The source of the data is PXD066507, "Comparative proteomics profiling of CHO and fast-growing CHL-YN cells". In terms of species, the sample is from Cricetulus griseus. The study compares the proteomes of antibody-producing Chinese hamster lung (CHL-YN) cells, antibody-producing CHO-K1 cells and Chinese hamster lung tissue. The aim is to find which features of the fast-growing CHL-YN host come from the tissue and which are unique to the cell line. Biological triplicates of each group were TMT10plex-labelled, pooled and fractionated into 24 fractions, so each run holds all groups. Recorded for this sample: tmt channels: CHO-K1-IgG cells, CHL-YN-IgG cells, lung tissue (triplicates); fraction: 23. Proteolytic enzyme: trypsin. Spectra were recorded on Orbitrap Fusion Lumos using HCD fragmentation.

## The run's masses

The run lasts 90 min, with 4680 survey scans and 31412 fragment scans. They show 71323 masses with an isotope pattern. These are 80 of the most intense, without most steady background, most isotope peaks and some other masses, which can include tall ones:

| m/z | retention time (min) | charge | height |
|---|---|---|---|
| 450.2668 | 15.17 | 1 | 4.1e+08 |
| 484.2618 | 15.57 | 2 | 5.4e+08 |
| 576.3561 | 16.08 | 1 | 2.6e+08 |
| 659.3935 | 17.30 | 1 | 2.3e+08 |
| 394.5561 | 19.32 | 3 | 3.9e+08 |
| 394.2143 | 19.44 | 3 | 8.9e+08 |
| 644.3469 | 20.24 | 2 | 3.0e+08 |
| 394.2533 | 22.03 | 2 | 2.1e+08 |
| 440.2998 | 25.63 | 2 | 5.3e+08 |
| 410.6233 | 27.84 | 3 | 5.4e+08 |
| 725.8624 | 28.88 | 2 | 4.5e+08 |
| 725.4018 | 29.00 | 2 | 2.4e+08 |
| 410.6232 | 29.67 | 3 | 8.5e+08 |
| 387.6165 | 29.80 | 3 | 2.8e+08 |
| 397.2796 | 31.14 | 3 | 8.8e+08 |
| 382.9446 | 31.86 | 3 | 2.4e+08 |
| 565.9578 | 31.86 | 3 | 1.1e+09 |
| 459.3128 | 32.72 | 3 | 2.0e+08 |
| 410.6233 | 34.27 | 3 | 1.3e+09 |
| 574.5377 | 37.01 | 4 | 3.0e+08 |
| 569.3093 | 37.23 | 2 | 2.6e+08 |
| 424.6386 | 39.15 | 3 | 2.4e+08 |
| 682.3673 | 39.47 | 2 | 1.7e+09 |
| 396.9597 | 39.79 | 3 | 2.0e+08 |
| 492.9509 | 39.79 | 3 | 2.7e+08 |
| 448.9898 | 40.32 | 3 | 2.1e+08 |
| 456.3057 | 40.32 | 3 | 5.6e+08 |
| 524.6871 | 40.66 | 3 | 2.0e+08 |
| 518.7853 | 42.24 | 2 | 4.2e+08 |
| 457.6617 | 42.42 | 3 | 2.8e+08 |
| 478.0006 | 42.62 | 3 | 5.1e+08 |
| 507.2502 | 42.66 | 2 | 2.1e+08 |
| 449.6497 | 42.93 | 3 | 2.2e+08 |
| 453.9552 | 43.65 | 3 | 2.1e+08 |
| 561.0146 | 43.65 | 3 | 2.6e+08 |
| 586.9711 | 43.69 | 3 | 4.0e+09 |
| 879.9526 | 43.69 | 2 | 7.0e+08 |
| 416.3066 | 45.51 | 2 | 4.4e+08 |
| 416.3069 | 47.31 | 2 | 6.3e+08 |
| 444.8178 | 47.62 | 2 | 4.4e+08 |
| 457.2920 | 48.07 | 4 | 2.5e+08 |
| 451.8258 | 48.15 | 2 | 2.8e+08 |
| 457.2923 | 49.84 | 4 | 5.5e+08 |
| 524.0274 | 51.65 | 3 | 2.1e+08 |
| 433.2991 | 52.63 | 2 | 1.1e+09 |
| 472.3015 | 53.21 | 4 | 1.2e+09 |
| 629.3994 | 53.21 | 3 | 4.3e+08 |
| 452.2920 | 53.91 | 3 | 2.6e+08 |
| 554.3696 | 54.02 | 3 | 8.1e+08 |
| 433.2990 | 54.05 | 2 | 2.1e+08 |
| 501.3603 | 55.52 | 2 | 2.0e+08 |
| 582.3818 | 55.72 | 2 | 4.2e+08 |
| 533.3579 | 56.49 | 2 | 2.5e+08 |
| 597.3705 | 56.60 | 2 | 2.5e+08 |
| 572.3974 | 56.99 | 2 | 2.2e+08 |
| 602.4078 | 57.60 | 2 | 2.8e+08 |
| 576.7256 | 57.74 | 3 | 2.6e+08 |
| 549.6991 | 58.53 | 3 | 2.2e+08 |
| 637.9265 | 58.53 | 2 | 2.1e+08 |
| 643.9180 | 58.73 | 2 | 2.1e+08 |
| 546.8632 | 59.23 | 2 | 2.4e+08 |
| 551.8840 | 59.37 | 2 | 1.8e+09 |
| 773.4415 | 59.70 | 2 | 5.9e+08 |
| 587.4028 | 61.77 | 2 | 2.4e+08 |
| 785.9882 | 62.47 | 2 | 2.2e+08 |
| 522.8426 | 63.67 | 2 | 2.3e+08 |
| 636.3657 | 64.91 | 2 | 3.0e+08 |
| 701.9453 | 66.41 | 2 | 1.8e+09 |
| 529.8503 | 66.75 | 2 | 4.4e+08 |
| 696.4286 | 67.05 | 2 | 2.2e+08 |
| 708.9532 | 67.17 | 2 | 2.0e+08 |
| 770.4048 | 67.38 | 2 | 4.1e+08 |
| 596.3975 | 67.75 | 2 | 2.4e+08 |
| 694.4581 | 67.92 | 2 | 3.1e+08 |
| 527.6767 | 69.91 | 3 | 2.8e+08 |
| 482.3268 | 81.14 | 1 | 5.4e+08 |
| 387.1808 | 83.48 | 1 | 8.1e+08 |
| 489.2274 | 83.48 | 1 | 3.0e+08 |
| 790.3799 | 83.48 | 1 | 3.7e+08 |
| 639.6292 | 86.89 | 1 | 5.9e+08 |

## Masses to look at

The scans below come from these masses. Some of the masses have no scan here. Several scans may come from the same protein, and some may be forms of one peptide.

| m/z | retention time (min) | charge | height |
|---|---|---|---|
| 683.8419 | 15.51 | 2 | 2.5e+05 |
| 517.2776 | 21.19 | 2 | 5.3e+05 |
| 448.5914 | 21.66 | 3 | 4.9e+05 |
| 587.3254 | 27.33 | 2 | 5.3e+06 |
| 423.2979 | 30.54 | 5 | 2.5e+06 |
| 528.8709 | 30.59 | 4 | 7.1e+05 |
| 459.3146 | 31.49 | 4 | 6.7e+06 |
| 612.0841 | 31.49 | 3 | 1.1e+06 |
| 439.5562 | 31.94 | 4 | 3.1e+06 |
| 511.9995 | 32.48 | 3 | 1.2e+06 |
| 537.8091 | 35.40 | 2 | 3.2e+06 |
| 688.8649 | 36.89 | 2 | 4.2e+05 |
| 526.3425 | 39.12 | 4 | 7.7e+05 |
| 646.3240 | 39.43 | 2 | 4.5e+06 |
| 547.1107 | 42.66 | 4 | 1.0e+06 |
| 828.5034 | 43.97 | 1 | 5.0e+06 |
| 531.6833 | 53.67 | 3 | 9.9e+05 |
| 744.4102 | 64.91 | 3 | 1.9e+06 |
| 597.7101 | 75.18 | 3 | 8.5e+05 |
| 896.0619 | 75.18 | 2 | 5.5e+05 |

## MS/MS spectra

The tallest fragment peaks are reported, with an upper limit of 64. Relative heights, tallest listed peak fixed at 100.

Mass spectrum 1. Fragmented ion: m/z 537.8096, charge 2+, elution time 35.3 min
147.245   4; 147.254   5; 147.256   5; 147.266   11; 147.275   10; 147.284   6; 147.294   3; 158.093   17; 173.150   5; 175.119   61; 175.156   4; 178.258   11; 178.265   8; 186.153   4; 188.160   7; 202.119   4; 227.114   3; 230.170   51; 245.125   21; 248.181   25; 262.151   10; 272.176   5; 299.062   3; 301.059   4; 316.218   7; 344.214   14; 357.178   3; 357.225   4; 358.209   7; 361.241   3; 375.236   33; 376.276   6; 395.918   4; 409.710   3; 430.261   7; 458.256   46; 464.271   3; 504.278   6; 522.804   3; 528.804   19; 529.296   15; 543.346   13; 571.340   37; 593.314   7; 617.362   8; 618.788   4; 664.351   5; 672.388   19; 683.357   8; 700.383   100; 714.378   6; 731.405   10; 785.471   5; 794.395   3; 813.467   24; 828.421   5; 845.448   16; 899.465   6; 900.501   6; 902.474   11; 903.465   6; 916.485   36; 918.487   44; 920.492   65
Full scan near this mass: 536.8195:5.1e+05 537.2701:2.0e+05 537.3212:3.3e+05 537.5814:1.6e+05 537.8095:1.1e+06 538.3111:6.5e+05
Explained peaks: y1-17 = 158.093, y1 = 175.119, whole tag = 230.170, y2-17 = 245.125, y2 = 262.151, a1 = 316.218, b1 = 344.214, internal-NLE = 357.178, y3-18 = 357.225, y3-17 = 358.209, y3 = 375.236, a2 = 430.261, b2 = 458.256, y4 = 504.278, precursor-18^2+ = 528.804, precursor-17^2+ = 529.296, a3 = 543.346, b3 = 571.340, y5 = 617.362, a4 = 672.388, b4-17 = 683.357, b4 = 700.383, y6-17 = 714.378, y6 = 731.405, a5 = 785.471, b5 = 813.467, b6 = 900.501
Peptide: (tmt)-NNLELSR
Posterior probability: 0.99

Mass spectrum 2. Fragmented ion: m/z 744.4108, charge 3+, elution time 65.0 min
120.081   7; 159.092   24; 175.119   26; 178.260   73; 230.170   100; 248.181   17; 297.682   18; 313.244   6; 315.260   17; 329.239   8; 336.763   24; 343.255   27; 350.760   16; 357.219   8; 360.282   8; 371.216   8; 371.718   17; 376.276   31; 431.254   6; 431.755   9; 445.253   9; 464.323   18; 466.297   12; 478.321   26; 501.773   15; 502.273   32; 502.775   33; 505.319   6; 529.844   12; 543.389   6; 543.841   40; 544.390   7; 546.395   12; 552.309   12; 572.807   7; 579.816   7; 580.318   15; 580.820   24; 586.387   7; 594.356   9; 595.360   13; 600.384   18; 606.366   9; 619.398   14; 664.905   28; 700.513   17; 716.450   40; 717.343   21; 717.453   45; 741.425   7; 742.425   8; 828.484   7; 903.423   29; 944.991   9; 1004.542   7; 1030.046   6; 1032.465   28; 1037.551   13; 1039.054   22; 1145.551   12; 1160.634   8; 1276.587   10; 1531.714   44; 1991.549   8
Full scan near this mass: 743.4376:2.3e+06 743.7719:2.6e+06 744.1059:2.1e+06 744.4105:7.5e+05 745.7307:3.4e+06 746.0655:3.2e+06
Explained peaks: immonium W = 159.092, y1 = 175.119, whole tag = 230.170, a1 = 315.260, b1 = 343.255, b2^2+ = 350.760, b5^2+ = 478.321, b6^2+ = 543.841, b7^2+ = 600.384, b8^2+ = 664.905, b2 = 700.513, y6 = 717.343, y7 = 903.423, y14^2+ = 944.991, y8 = 1032.465, y9 = 1145.551, y10 = 1276.587, y13 = 1531.714
Peptide: (tmt)-LK(tmt)PGTMIEWGNNWAR
Posterior probability: 0.99
Further peaks fit a co-eluting peptide: (tmt)-VHQFFNVGLIQPGSVK(tmt), 3+, precursor 743.44. Ions: y1 = 376.276, b2 = 466.297, b3 = 594.356, y4 = 619.398, y5 = 716.450, b4 = 741.425

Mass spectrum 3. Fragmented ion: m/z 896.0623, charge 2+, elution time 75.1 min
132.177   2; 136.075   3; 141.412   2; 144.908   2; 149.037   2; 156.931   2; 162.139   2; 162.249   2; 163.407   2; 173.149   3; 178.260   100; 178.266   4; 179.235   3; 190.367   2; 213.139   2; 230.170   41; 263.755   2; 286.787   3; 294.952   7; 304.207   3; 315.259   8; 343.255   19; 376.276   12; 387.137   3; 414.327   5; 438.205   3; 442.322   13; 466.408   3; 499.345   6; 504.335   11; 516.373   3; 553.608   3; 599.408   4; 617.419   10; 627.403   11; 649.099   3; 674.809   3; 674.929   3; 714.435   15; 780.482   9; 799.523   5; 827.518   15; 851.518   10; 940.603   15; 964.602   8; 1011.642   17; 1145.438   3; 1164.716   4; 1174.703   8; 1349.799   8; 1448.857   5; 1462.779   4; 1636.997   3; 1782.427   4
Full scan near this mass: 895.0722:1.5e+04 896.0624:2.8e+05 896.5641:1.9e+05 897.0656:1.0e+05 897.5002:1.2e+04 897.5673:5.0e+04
Explained peaks: immonium Y = 136.075, whole tag = 230.170, a1 = 315.259, b1 = 343.255, y1 = 376.276, a2 = 414.327, b2 = 442.322, b3 = 499.345, y2 = 504.335, y3-18 = 599.408, y3 = 617.419, b4 = 627.403, b5 = 714.435, y4 = 780.482, a6 = 799.523, b6 = 827.518, y5 = 851.518, b7 = 940.603, y6 = 964.602, b8 = 1011.642, y8 = 1164.716, b9 = 1174.703, y10 = 1349.799, y11 = 1448.857
Peptide: (tmt)-LVGQSIIAYLQK(tmt)
Posterior probability: 0.99

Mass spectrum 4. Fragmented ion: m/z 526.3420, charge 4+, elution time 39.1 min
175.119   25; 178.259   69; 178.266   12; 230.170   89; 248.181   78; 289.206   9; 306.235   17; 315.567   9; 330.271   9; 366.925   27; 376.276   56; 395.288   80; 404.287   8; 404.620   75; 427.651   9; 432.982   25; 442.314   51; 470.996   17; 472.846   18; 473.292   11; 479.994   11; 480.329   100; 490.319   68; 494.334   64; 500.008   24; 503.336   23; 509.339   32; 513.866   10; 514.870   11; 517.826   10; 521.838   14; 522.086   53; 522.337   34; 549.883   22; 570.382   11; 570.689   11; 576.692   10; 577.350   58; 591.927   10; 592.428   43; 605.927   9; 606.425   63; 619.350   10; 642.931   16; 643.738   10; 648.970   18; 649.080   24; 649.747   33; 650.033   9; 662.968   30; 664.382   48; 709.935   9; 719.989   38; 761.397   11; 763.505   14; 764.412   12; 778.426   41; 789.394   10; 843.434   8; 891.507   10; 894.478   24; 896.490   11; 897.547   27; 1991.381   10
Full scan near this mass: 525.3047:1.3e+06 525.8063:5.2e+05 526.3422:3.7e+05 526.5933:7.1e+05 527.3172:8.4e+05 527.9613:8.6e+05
Explained peaks: whole tag = 230.170, b2^3+ = 315.567, b4^3+ = 366.925, y1 = 376.276, b5^3+ = 404.620, b6^3+ = 442.314, b2^2+ = 472.846, y2-17 = 473.292, b7^3+ = 480.329, y2 = 490.319, b8^3+ = 509.339, precursor-18^4+ = 521.838, precursor-17^4+ = 522.086, precursor-17^4+ iso1 = 522.337, b4^2+ = 549.883, y3 = 577.350, b5^2+ = 606.425, b6^2+ = 662.968, y4 = 664.382, b7^2+ = 719.989, y5-17 = 761.397, b8^2+ = 763.505, y5 = 778.426, y6 = 891.507
Peptide: (tmt)-K(tmt)K(tmt)PGLLNSSNK(tmt)
Posterior probability: 0.99

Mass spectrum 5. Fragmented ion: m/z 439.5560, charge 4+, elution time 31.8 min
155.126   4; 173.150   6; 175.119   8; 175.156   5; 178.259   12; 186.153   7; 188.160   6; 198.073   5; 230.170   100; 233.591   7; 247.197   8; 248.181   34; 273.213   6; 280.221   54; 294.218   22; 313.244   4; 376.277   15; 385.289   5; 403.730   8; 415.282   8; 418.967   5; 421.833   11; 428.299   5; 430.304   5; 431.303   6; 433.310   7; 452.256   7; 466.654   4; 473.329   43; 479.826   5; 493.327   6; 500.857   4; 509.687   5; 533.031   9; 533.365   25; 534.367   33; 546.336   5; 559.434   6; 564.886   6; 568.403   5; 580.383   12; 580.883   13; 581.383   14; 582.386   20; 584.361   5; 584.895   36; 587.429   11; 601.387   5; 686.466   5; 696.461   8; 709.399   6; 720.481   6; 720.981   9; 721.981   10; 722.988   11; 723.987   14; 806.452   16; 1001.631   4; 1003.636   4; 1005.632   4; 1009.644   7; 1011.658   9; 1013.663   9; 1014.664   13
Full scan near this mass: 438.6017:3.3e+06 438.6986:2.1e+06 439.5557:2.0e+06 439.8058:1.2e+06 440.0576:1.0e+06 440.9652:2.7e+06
Explained peaks: whole tag = 230.170, b1^2+ = 294.218, y1 = 376.277, b5^3+ = 428.299, y2 = 473.329, y4^2+ = 479.826, a1 = 559.434, y3-17 = 584.361, y6^2+ = 584.895, b1 = 587.429, y3 = 601.387
Peptide: (tmt)-K(tmt)PLK(tmt)QPK(tmt)
Posterior probability: 0.99

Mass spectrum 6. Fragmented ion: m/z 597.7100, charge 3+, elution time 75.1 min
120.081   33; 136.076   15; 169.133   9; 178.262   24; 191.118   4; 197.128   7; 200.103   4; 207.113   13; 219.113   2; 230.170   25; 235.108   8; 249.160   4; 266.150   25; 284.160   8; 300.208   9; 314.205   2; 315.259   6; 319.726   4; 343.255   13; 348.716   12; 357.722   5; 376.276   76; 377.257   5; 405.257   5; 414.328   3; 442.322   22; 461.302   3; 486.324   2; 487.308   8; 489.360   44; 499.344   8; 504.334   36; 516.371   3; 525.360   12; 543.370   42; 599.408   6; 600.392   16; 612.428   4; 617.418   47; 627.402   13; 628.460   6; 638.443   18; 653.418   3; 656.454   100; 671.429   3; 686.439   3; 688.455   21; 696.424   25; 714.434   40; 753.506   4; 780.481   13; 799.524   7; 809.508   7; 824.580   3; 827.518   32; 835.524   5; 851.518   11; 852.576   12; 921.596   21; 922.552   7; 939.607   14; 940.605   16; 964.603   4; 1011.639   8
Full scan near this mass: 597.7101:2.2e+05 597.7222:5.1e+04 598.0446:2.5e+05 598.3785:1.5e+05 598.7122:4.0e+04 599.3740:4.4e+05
Same neutral mass as scan 3, at another charge and at about the same time. The peaks in common include scan 3's b7, b8, y1, y2, y3, y4, y5 and y6.
Explained peaks: immonium Y = 136.076, internal-AY-28 = 207.113, whole tag = 230.170, internal-AY = 235.108, internal-SII = 314.205, a1 = 315.259, b1 = 343.255, y1 = 376.276, a2 = 414.328, b2 = 442.322, y2-18 = 486.324, y2-17 = 487.308, b3 = 499.344, y2 = 504.334, y3-18 = 599.408, y3-17 = 600.392, y3 = 617.418, b4 = 627.402, a5 = 686.439, b5-18 = 696.424, b5 = 714.434, y4 = 780.481, a6 = 799.524, b6-18 = 809.508, b6 = 827.518, y5 = 851.518, b7 = 940.605, y6 = 964.603, b8 = 1011.639
Peptide: (tmt)-LVGQSIIAYLQK(tmt)
Posterior probability: 0.99

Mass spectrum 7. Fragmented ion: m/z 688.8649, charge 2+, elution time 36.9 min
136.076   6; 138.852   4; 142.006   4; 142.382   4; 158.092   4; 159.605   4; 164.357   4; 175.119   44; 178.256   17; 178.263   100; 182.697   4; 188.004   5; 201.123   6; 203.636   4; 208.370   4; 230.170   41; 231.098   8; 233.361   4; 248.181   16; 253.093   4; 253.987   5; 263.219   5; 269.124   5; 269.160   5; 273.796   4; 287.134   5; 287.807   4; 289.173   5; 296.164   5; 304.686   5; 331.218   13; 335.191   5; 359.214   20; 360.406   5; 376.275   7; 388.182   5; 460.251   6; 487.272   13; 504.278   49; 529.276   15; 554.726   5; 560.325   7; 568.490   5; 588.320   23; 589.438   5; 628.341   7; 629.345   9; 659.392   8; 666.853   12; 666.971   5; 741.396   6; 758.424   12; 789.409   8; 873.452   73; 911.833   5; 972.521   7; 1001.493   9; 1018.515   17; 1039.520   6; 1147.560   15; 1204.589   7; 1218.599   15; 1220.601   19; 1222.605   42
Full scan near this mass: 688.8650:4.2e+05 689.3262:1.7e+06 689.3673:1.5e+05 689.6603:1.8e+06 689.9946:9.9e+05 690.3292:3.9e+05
Explained peaks: y1-17 = 158.092, y1 = 175.119, whole tag = 230.170, y2-17 = 287.134, a1 = 331.218, b1 = 359.214, y3-17 = 388.182, b2 = 487.272, y4 = 504.278, a3 = 560.325, b3 = 588.320, b5-17 = 741.396, b5 = 758.424, y7 = 789.409, b6 = 873.452, b7 = 972.521, y9-17 = 1001.493, y9 = 1018.515
Peptide: (tmt)-EQTVADVTER
Posterior probability: 0.99

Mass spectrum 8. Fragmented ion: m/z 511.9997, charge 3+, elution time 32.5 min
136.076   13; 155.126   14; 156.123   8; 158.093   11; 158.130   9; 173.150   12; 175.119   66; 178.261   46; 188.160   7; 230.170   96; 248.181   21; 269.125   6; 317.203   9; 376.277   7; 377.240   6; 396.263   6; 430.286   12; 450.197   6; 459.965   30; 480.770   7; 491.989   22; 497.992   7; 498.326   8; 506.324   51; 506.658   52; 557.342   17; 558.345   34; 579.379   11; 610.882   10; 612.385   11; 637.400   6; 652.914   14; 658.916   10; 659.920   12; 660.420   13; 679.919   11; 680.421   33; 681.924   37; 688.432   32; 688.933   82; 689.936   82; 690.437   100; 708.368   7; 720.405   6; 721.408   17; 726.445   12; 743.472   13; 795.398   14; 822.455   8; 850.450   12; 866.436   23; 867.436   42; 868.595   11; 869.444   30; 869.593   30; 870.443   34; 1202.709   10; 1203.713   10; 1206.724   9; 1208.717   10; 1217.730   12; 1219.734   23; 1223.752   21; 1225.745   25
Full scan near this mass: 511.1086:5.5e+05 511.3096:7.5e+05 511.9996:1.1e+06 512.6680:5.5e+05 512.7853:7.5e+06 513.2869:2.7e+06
Explained peaks: y1-17 = 158.093, y1 = 175.119, whole tag = 230.170, b1 = 377.240, b3^2+ = 396.263, precursor-17^3+ = 506.324, precursor-17^3+ iso1 = 506.658, y6^2+ = 579.379, y4-17 = 726.445, y4 = 743.472
Peptide: (tmt)-FGK(tmt)PNK(tmt)R
Posterior probability: 0.75

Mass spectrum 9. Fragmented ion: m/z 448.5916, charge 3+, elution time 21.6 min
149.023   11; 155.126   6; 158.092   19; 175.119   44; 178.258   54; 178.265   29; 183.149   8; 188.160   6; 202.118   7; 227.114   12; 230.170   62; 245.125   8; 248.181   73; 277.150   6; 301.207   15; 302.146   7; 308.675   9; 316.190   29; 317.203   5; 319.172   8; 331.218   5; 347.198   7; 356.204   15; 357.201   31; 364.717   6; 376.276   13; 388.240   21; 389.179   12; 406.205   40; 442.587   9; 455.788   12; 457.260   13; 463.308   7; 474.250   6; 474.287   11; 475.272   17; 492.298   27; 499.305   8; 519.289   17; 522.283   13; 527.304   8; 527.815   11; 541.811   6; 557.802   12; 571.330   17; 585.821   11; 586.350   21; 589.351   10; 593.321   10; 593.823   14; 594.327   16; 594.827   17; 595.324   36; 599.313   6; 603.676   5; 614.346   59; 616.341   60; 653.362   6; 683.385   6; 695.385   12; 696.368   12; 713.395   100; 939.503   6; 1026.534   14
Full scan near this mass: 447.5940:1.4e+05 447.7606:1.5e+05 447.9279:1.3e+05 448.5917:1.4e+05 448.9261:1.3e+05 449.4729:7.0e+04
Explained peaks: y1-17 = 158.092, y1 = 175.119, whole tag = 230.170, y2-17 = 245.125, b1 = 301.207, y3-17 = 302.146, y6^2+ = 308.675, b4^2+ = 316.190, y3 = 319.172, b5-17^2+ = 356.204, y7^2+ = 357.201, b5^2+ = 364.717, b2 = 388.240, y4-17 = 389.179, y4 = 406.205, precursor-18^3+ = 442.587, b3-18 = 457.260, b3 = 475.272, y5 = 519.289, y10^2+ = 522.283, b9^2+ = 541.811, y6-17 = 599.313, b4-17 = 614.346, y6 = 616.341, y7-18 = 695.385, y7-17 = 696.368, y7 = 713.395, y9-17 = 939.503, y10-17 = 1026.534
Peptide: (tmt)-ASSRPPLSGSR
Posterior probability: 0.99

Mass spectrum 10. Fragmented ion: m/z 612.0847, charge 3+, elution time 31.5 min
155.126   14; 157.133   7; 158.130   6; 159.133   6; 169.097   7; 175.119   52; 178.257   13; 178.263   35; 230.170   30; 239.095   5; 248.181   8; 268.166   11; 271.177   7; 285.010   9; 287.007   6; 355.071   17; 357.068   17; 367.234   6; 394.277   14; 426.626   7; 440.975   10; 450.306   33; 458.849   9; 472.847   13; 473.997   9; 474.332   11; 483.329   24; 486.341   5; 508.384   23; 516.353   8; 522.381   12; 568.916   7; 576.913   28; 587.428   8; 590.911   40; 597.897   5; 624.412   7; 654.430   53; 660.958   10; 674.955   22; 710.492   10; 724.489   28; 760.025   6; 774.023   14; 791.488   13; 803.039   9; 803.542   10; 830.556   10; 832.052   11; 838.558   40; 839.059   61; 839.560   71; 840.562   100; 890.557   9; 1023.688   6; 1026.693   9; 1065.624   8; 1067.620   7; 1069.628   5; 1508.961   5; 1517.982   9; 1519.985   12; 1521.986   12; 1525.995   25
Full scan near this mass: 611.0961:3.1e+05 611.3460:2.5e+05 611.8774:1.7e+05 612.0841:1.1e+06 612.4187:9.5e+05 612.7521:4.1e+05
Explained peaks: y1 = 175.119, whole tag = 230.170, internal-PAV = 268.166, y2-17 = 271.177, internal-PAVV = 367.234, b2^2+ = 472.847, y4 = 486.341, b3^2+ = 522.381, b1 = 587.428, b4^2+ = 590.911, y9^2+ = 624.412, y6 = 654.430, b6^2+ = 674.955, b7^2+ = 724.489, b8^2+ = 774.023, y7 = 791.488, y8 = 890.557
Peptide: (tmt)-K(tmt)K(tmt)VHPAVVIR
Posterior probability: 0.99

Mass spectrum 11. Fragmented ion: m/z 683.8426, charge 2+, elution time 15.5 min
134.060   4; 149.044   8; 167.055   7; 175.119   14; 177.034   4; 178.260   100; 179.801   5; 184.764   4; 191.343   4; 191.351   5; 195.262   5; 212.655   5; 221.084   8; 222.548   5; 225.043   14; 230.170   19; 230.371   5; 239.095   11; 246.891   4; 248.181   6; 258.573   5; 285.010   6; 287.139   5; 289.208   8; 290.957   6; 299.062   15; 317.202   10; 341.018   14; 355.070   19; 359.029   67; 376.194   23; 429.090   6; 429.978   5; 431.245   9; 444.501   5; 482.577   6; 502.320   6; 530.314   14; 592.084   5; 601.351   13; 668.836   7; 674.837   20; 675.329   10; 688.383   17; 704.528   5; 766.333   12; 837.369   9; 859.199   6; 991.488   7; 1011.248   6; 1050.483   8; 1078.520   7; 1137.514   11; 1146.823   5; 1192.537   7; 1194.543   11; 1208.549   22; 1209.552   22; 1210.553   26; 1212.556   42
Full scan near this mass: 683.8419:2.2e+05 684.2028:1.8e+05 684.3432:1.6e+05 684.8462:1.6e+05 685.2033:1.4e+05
Explained peaks: y1 = 175.119, whole tag = 230.170, a1 = 289.208, b1 = 317.202, y3 = 376.194, b3 = 431.245, a4 = 502.320, b4 = 530.314, b5 = 601.351, precursor-18^2+ = 674.837, precursor-17^2+ = 675.329, b6 = 688.383, y7 = 766.333, y8 = 837.369, b9 = 991.488, y11 = 1050.483, b10 = 1078.520
Peptide: (tmt)-SGGVASSSESNR
Posterior probability: 0.99

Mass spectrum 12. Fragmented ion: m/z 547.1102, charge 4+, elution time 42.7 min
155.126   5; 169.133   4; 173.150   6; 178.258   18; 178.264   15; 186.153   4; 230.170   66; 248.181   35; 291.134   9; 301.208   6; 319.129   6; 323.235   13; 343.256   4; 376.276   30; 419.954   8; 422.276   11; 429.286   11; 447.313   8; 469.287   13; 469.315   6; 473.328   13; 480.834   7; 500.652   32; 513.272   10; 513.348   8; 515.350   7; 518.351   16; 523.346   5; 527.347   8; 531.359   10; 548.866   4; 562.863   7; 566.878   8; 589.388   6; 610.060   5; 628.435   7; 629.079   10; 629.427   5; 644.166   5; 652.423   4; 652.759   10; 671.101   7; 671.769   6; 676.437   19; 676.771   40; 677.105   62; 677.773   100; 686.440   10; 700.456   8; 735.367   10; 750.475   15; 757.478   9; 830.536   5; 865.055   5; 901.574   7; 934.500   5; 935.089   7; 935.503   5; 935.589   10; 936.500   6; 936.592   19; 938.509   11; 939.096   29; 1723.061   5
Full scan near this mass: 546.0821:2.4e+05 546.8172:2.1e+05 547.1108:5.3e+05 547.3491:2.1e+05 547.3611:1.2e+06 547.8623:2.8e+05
Explained peaks: whole tag = 230.170, b1 = 301.208, y1 = 376.276, b5^2+ = 422.276, y5^2+ = 480.834, b7^2+ = 527.347, y6^2+ = 531.359, b8^2+ = 562.863, y7^2+ = 566.878, y13^3+ = 629.079, y10^2+ = 700.456
Peptide: (tmt)-AAGK(tmt)GPLATGGIK(tmt)K(tmt)
Posterior probability: 0.90

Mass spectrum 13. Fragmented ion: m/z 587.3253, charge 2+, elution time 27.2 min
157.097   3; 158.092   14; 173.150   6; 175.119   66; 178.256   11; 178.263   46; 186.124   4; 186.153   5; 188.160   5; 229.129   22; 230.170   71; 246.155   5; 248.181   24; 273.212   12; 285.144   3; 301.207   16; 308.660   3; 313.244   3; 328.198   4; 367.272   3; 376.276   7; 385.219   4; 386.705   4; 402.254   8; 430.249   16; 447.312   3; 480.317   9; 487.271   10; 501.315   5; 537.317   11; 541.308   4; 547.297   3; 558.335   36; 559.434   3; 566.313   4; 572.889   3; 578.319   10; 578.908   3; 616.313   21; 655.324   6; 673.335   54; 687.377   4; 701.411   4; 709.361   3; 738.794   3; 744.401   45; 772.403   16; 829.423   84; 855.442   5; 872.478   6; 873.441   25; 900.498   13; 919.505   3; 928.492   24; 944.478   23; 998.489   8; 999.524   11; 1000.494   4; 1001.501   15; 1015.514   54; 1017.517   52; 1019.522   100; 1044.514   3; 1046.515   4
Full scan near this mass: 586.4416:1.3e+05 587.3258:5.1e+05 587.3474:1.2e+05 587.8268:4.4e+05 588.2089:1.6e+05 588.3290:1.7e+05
Explained peaks: internal-GV = 157.097, y1-17 = 158.092, y1 = 175.119, y2-17 = 229.129, whole tag = 230.170, y2 = 246.155, a1 = 273.212, b1 = 301.207, y3-17 = 328.198, y4-17 = 385.219, b2 = 430.249, b3 = 487.271, y5 = 501.315, y6-17 = 541.308, y6 = 558.335, precursor-18^2+ = 578.319, b4 = 616.313, b5-18 = 655.324, b5 = 673.335, y7 = 687.377, y8 = 744.401, b6 = 772.403, b7 = 829.423, y9 = 873.441, a8 = 900.498, b8 = 928.492, b9 = 999.524
Peptide: (tmt)-AEGEGVGVAR
Posterior probability: 0.99

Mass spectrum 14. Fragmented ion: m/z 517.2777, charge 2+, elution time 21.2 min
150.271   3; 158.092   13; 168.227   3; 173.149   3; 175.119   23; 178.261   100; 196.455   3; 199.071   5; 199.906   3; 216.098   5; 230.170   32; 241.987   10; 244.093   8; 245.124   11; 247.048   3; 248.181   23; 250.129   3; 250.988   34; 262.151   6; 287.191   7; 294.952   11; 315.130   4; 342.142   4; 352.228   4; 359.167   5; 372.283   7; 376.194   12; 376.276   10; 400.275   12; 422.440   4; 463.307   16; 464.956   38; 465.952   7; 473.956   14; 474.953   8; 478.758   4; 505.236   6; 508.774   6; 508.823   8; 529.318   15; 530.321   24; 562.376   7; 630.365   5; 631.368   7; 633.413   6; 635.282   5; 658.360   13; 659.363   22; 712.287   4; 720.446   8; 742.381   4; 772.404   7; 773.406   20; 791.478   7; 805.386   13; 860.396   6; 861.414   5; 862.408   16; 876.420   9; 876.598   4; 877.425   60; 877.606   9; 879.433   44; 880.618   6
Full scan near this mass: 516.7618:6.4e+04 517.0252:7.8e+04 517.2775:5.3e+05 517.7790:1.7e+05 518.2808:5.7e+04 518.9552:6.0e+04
Explained peaks: y1-17 = 158.092, y1 = 175.119, whole tag = 230.170, y2-17 = 245.124, y2 = 262.151, b1 = 287.191, y3-17 = 359.167, a2 = 372.283, y3 = 376.194, b2 = 400.275, y4 = 505.236, b3 = 529.318, a4 = 630.365, b4 = 658.360, b5 = 772.404
Peptide: (tmt)-GIEENSR
Posterior probability: 0.99

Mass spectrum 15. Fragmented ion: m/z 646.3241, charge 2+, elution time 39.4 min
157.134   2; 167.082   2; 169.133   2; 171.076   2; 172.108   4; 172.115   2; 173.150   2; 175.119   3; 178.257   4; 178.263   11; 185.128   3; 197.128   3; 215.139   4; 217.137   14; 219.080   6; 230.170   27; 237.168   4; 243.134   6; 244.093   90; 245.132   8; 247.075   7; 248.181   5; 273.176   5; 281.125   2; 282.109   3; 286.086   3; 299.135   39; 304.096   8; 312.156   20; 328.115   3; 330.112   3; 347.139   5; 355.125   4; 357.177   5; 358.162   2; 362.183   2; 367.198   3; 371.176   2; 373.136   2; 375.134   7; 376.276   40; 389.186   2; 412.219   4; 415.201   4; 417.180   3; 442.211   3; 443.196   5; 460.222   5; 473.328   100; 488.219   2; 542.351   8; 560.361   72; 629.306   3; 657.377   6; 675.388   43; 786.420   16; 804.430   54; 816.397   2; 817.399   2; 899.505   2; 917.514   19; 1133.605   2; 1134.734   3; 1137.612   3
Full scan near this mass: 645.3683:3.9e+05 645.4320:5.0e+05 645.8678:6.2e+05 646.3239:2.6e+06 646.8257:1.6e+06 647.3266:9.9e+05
Explained peaks: internal-LE-28 = 215.139, internal-ML-28 = 217.137, internal-DM-28 = 219.080, whole tag = 230.170, internal-LE = 243.134, b3 = 244.093, internal-ML = 245.132, internal-DM = 247.075, internal-GDM = 304.096, a4 = 347.139, internal-LED = 358.162, b4 = 375.134, y1 = 376.276, internal-GDML = 417.180, a5 = 460.222, y2 = 473.328, b5 = 488.219, y3-18 = 542.351, y3 = 560.361, y4-18 = 657.377, y4 = 675.388, y5-18 = 786.420, y5 = 804.430, y6-18 = 899.505, y6 = 917.514
Peptide: AGDMLEDSPK(tmt)
Posterior probability: 0.99

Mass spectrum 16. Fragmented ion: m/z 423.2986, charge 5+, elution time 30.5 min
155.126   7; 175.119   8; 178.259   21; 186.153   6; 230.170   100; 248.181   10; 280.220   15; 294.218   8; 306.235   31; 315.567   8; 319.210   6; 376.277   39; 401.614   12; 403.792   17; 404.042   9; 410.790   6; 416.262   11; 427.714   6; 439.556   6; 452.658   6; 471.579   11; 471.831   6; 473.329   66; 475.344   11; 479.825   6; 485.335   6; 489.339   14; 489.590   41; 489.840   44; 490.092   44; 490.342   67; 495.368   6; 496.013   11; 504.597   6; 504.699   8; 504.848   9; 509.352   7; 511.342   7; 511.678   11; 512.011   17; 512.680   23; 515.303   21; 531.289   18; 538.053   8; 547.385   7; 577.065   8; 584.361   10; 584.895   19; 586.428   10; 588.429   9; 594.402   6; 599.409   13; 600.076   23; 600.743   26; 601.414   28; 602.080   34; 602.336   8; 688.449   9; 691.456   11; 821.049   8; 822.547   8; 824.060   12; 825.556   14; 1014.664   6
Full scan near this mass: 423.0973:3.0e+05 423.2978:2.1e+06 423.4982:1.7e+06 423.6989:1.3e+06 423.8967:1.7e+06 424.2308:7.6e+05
Compared with scan 5, the neutral mass is about 357.26 Da heavier. Recurring here: scan 5's b1^2+, y1, y2, y4^2+ and y6^2+. Moved by the same mass, divided by the ion's charge: that scan's b5^3+ to 547.385 (b6^3+ here).
Explained peaks: whole tag = 230.170, b1^2+ = 294.218, b2^3+ = 315.567, y1 = 376.277, y2 = 473.329, y4^2+ = 479.825, b5^3+ = 504.699, y7^3+ = 509.352, b6^3+ = 547.385, y3-17 = 584.361, y6^2+ = 584.895
Peptide: (tmt)-K(tmt)K(tmt)PLK(tmt)QPK(tmt)
Posterior probability: 0.98
Further peaks fit a co-eluting peptide: (tmt)-LGDSHDLQR, 3+, precursor 423.90. Ions: y1 = 175.119, y3 = 416.262, b3 = 515.303, y4 = 531.289, b4 = 602.336

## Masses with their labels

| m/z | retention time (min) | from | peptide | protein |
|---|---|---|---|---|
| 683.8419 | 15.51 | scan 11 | (tmt)-SGGVASSSESNR | Splicing factor 3A subunit 2 (G3HFB4) |
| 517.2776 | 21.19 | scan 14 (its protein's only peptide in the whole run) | (tmt)-GIEENSR | Partitioning defective 3 homolog B (A0A9J7FCF4) (rests on one peptide) |
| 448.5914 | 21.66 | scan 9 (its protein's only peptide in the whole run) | (tmt)-ASSRPPLSGSR | Kinesin-like protein (G3I6W1) (rests on one peptide) |
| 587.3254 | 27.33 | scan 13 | (tmt)-AEGEGVGVAR | M-phase phosphoprotein 8 (G3HDG7) |
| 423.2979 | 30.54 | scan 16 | (tmt)-K(tmt)K(tmt)PLK(tmt)QPK(tmt) | exodeoxyribonuclease III (A0A061I210) |
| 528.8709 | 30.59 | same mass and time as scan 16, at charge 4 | (tmt)-K(tmt)K(tmt)PLK(tmt)QPK(tmt) | exodeoxyribonuclease III (A0A061I210) |
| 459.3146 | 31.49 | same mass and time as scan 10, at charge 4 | (tmt)-K(tmt)K(tmt)VHPAVVIR | Large ribosomal subunit protein uL14 (A0A061I021) |
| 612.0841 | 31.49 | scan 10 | (tmt)-K(tmt)K(tmt)VHPAVVIR | Large ribosomal subunit protein uL14 (A0A061I021) |
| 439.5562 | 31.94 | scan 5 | (tmt)-K(tmt)PLK(tmt)QPK(tmt) | exodeoxyribonuclease III (A0A061I210) |
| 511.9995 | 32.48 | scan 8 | (tmt)-FGK(tmt)PNK(tmt)R (uncertain) | Hdgf, if the peptide is right |
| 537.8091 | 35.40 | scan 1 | (tmt)-NNLELSR | M-phase phosphoprotein 8 (G3HDG7) |
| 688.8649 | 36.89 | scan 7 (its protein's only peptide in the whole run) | (tmt)-EQTVADVTER | Rpap2 (rests on one peptide) |
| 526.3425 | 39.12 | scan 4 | (tmt)-K(tmt)K(tmt)PGLLNSSNK(tmt) | Zmynd8 |
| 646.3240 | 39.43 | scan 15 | AGDMLEDSPK(tmt) | Hdgf |
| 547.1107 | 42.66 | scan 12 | (tmt)-AAGK(tmt)GPLATGGIK(tmt)K(tmt) | exodeoxyribonuclease III (A0A061I210) |
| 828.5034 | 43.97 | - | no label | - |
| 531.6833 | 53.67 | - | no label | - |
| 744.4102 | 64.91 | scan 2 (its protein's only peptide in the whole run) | (tmt)-LK(tmt)PGTMIEWGNNWAR | Nipsnap1 (rests on one peptide) |
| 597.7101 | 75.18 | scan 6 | (tmt)-LVGQSIIAYLQK(tmt) | Copa |
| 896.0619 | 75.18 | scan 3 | (tmt)-LVGQSIIAYLQK(tmt) | Copa |

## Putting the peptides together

- Scans 1 and 13: 2 peptides of M-phase phosphoprotein 8 (I79_008513, G3HDG7). These scans cover residues 30-39 and 375-381 of its 864 residues.
- Scans 5, 12 and 16: 3 peptides of exodeoxyribonuclease III (H671_4g13297, A0A061I210). These scans cover residues 9-16 and 47-60 of its 1078 residues.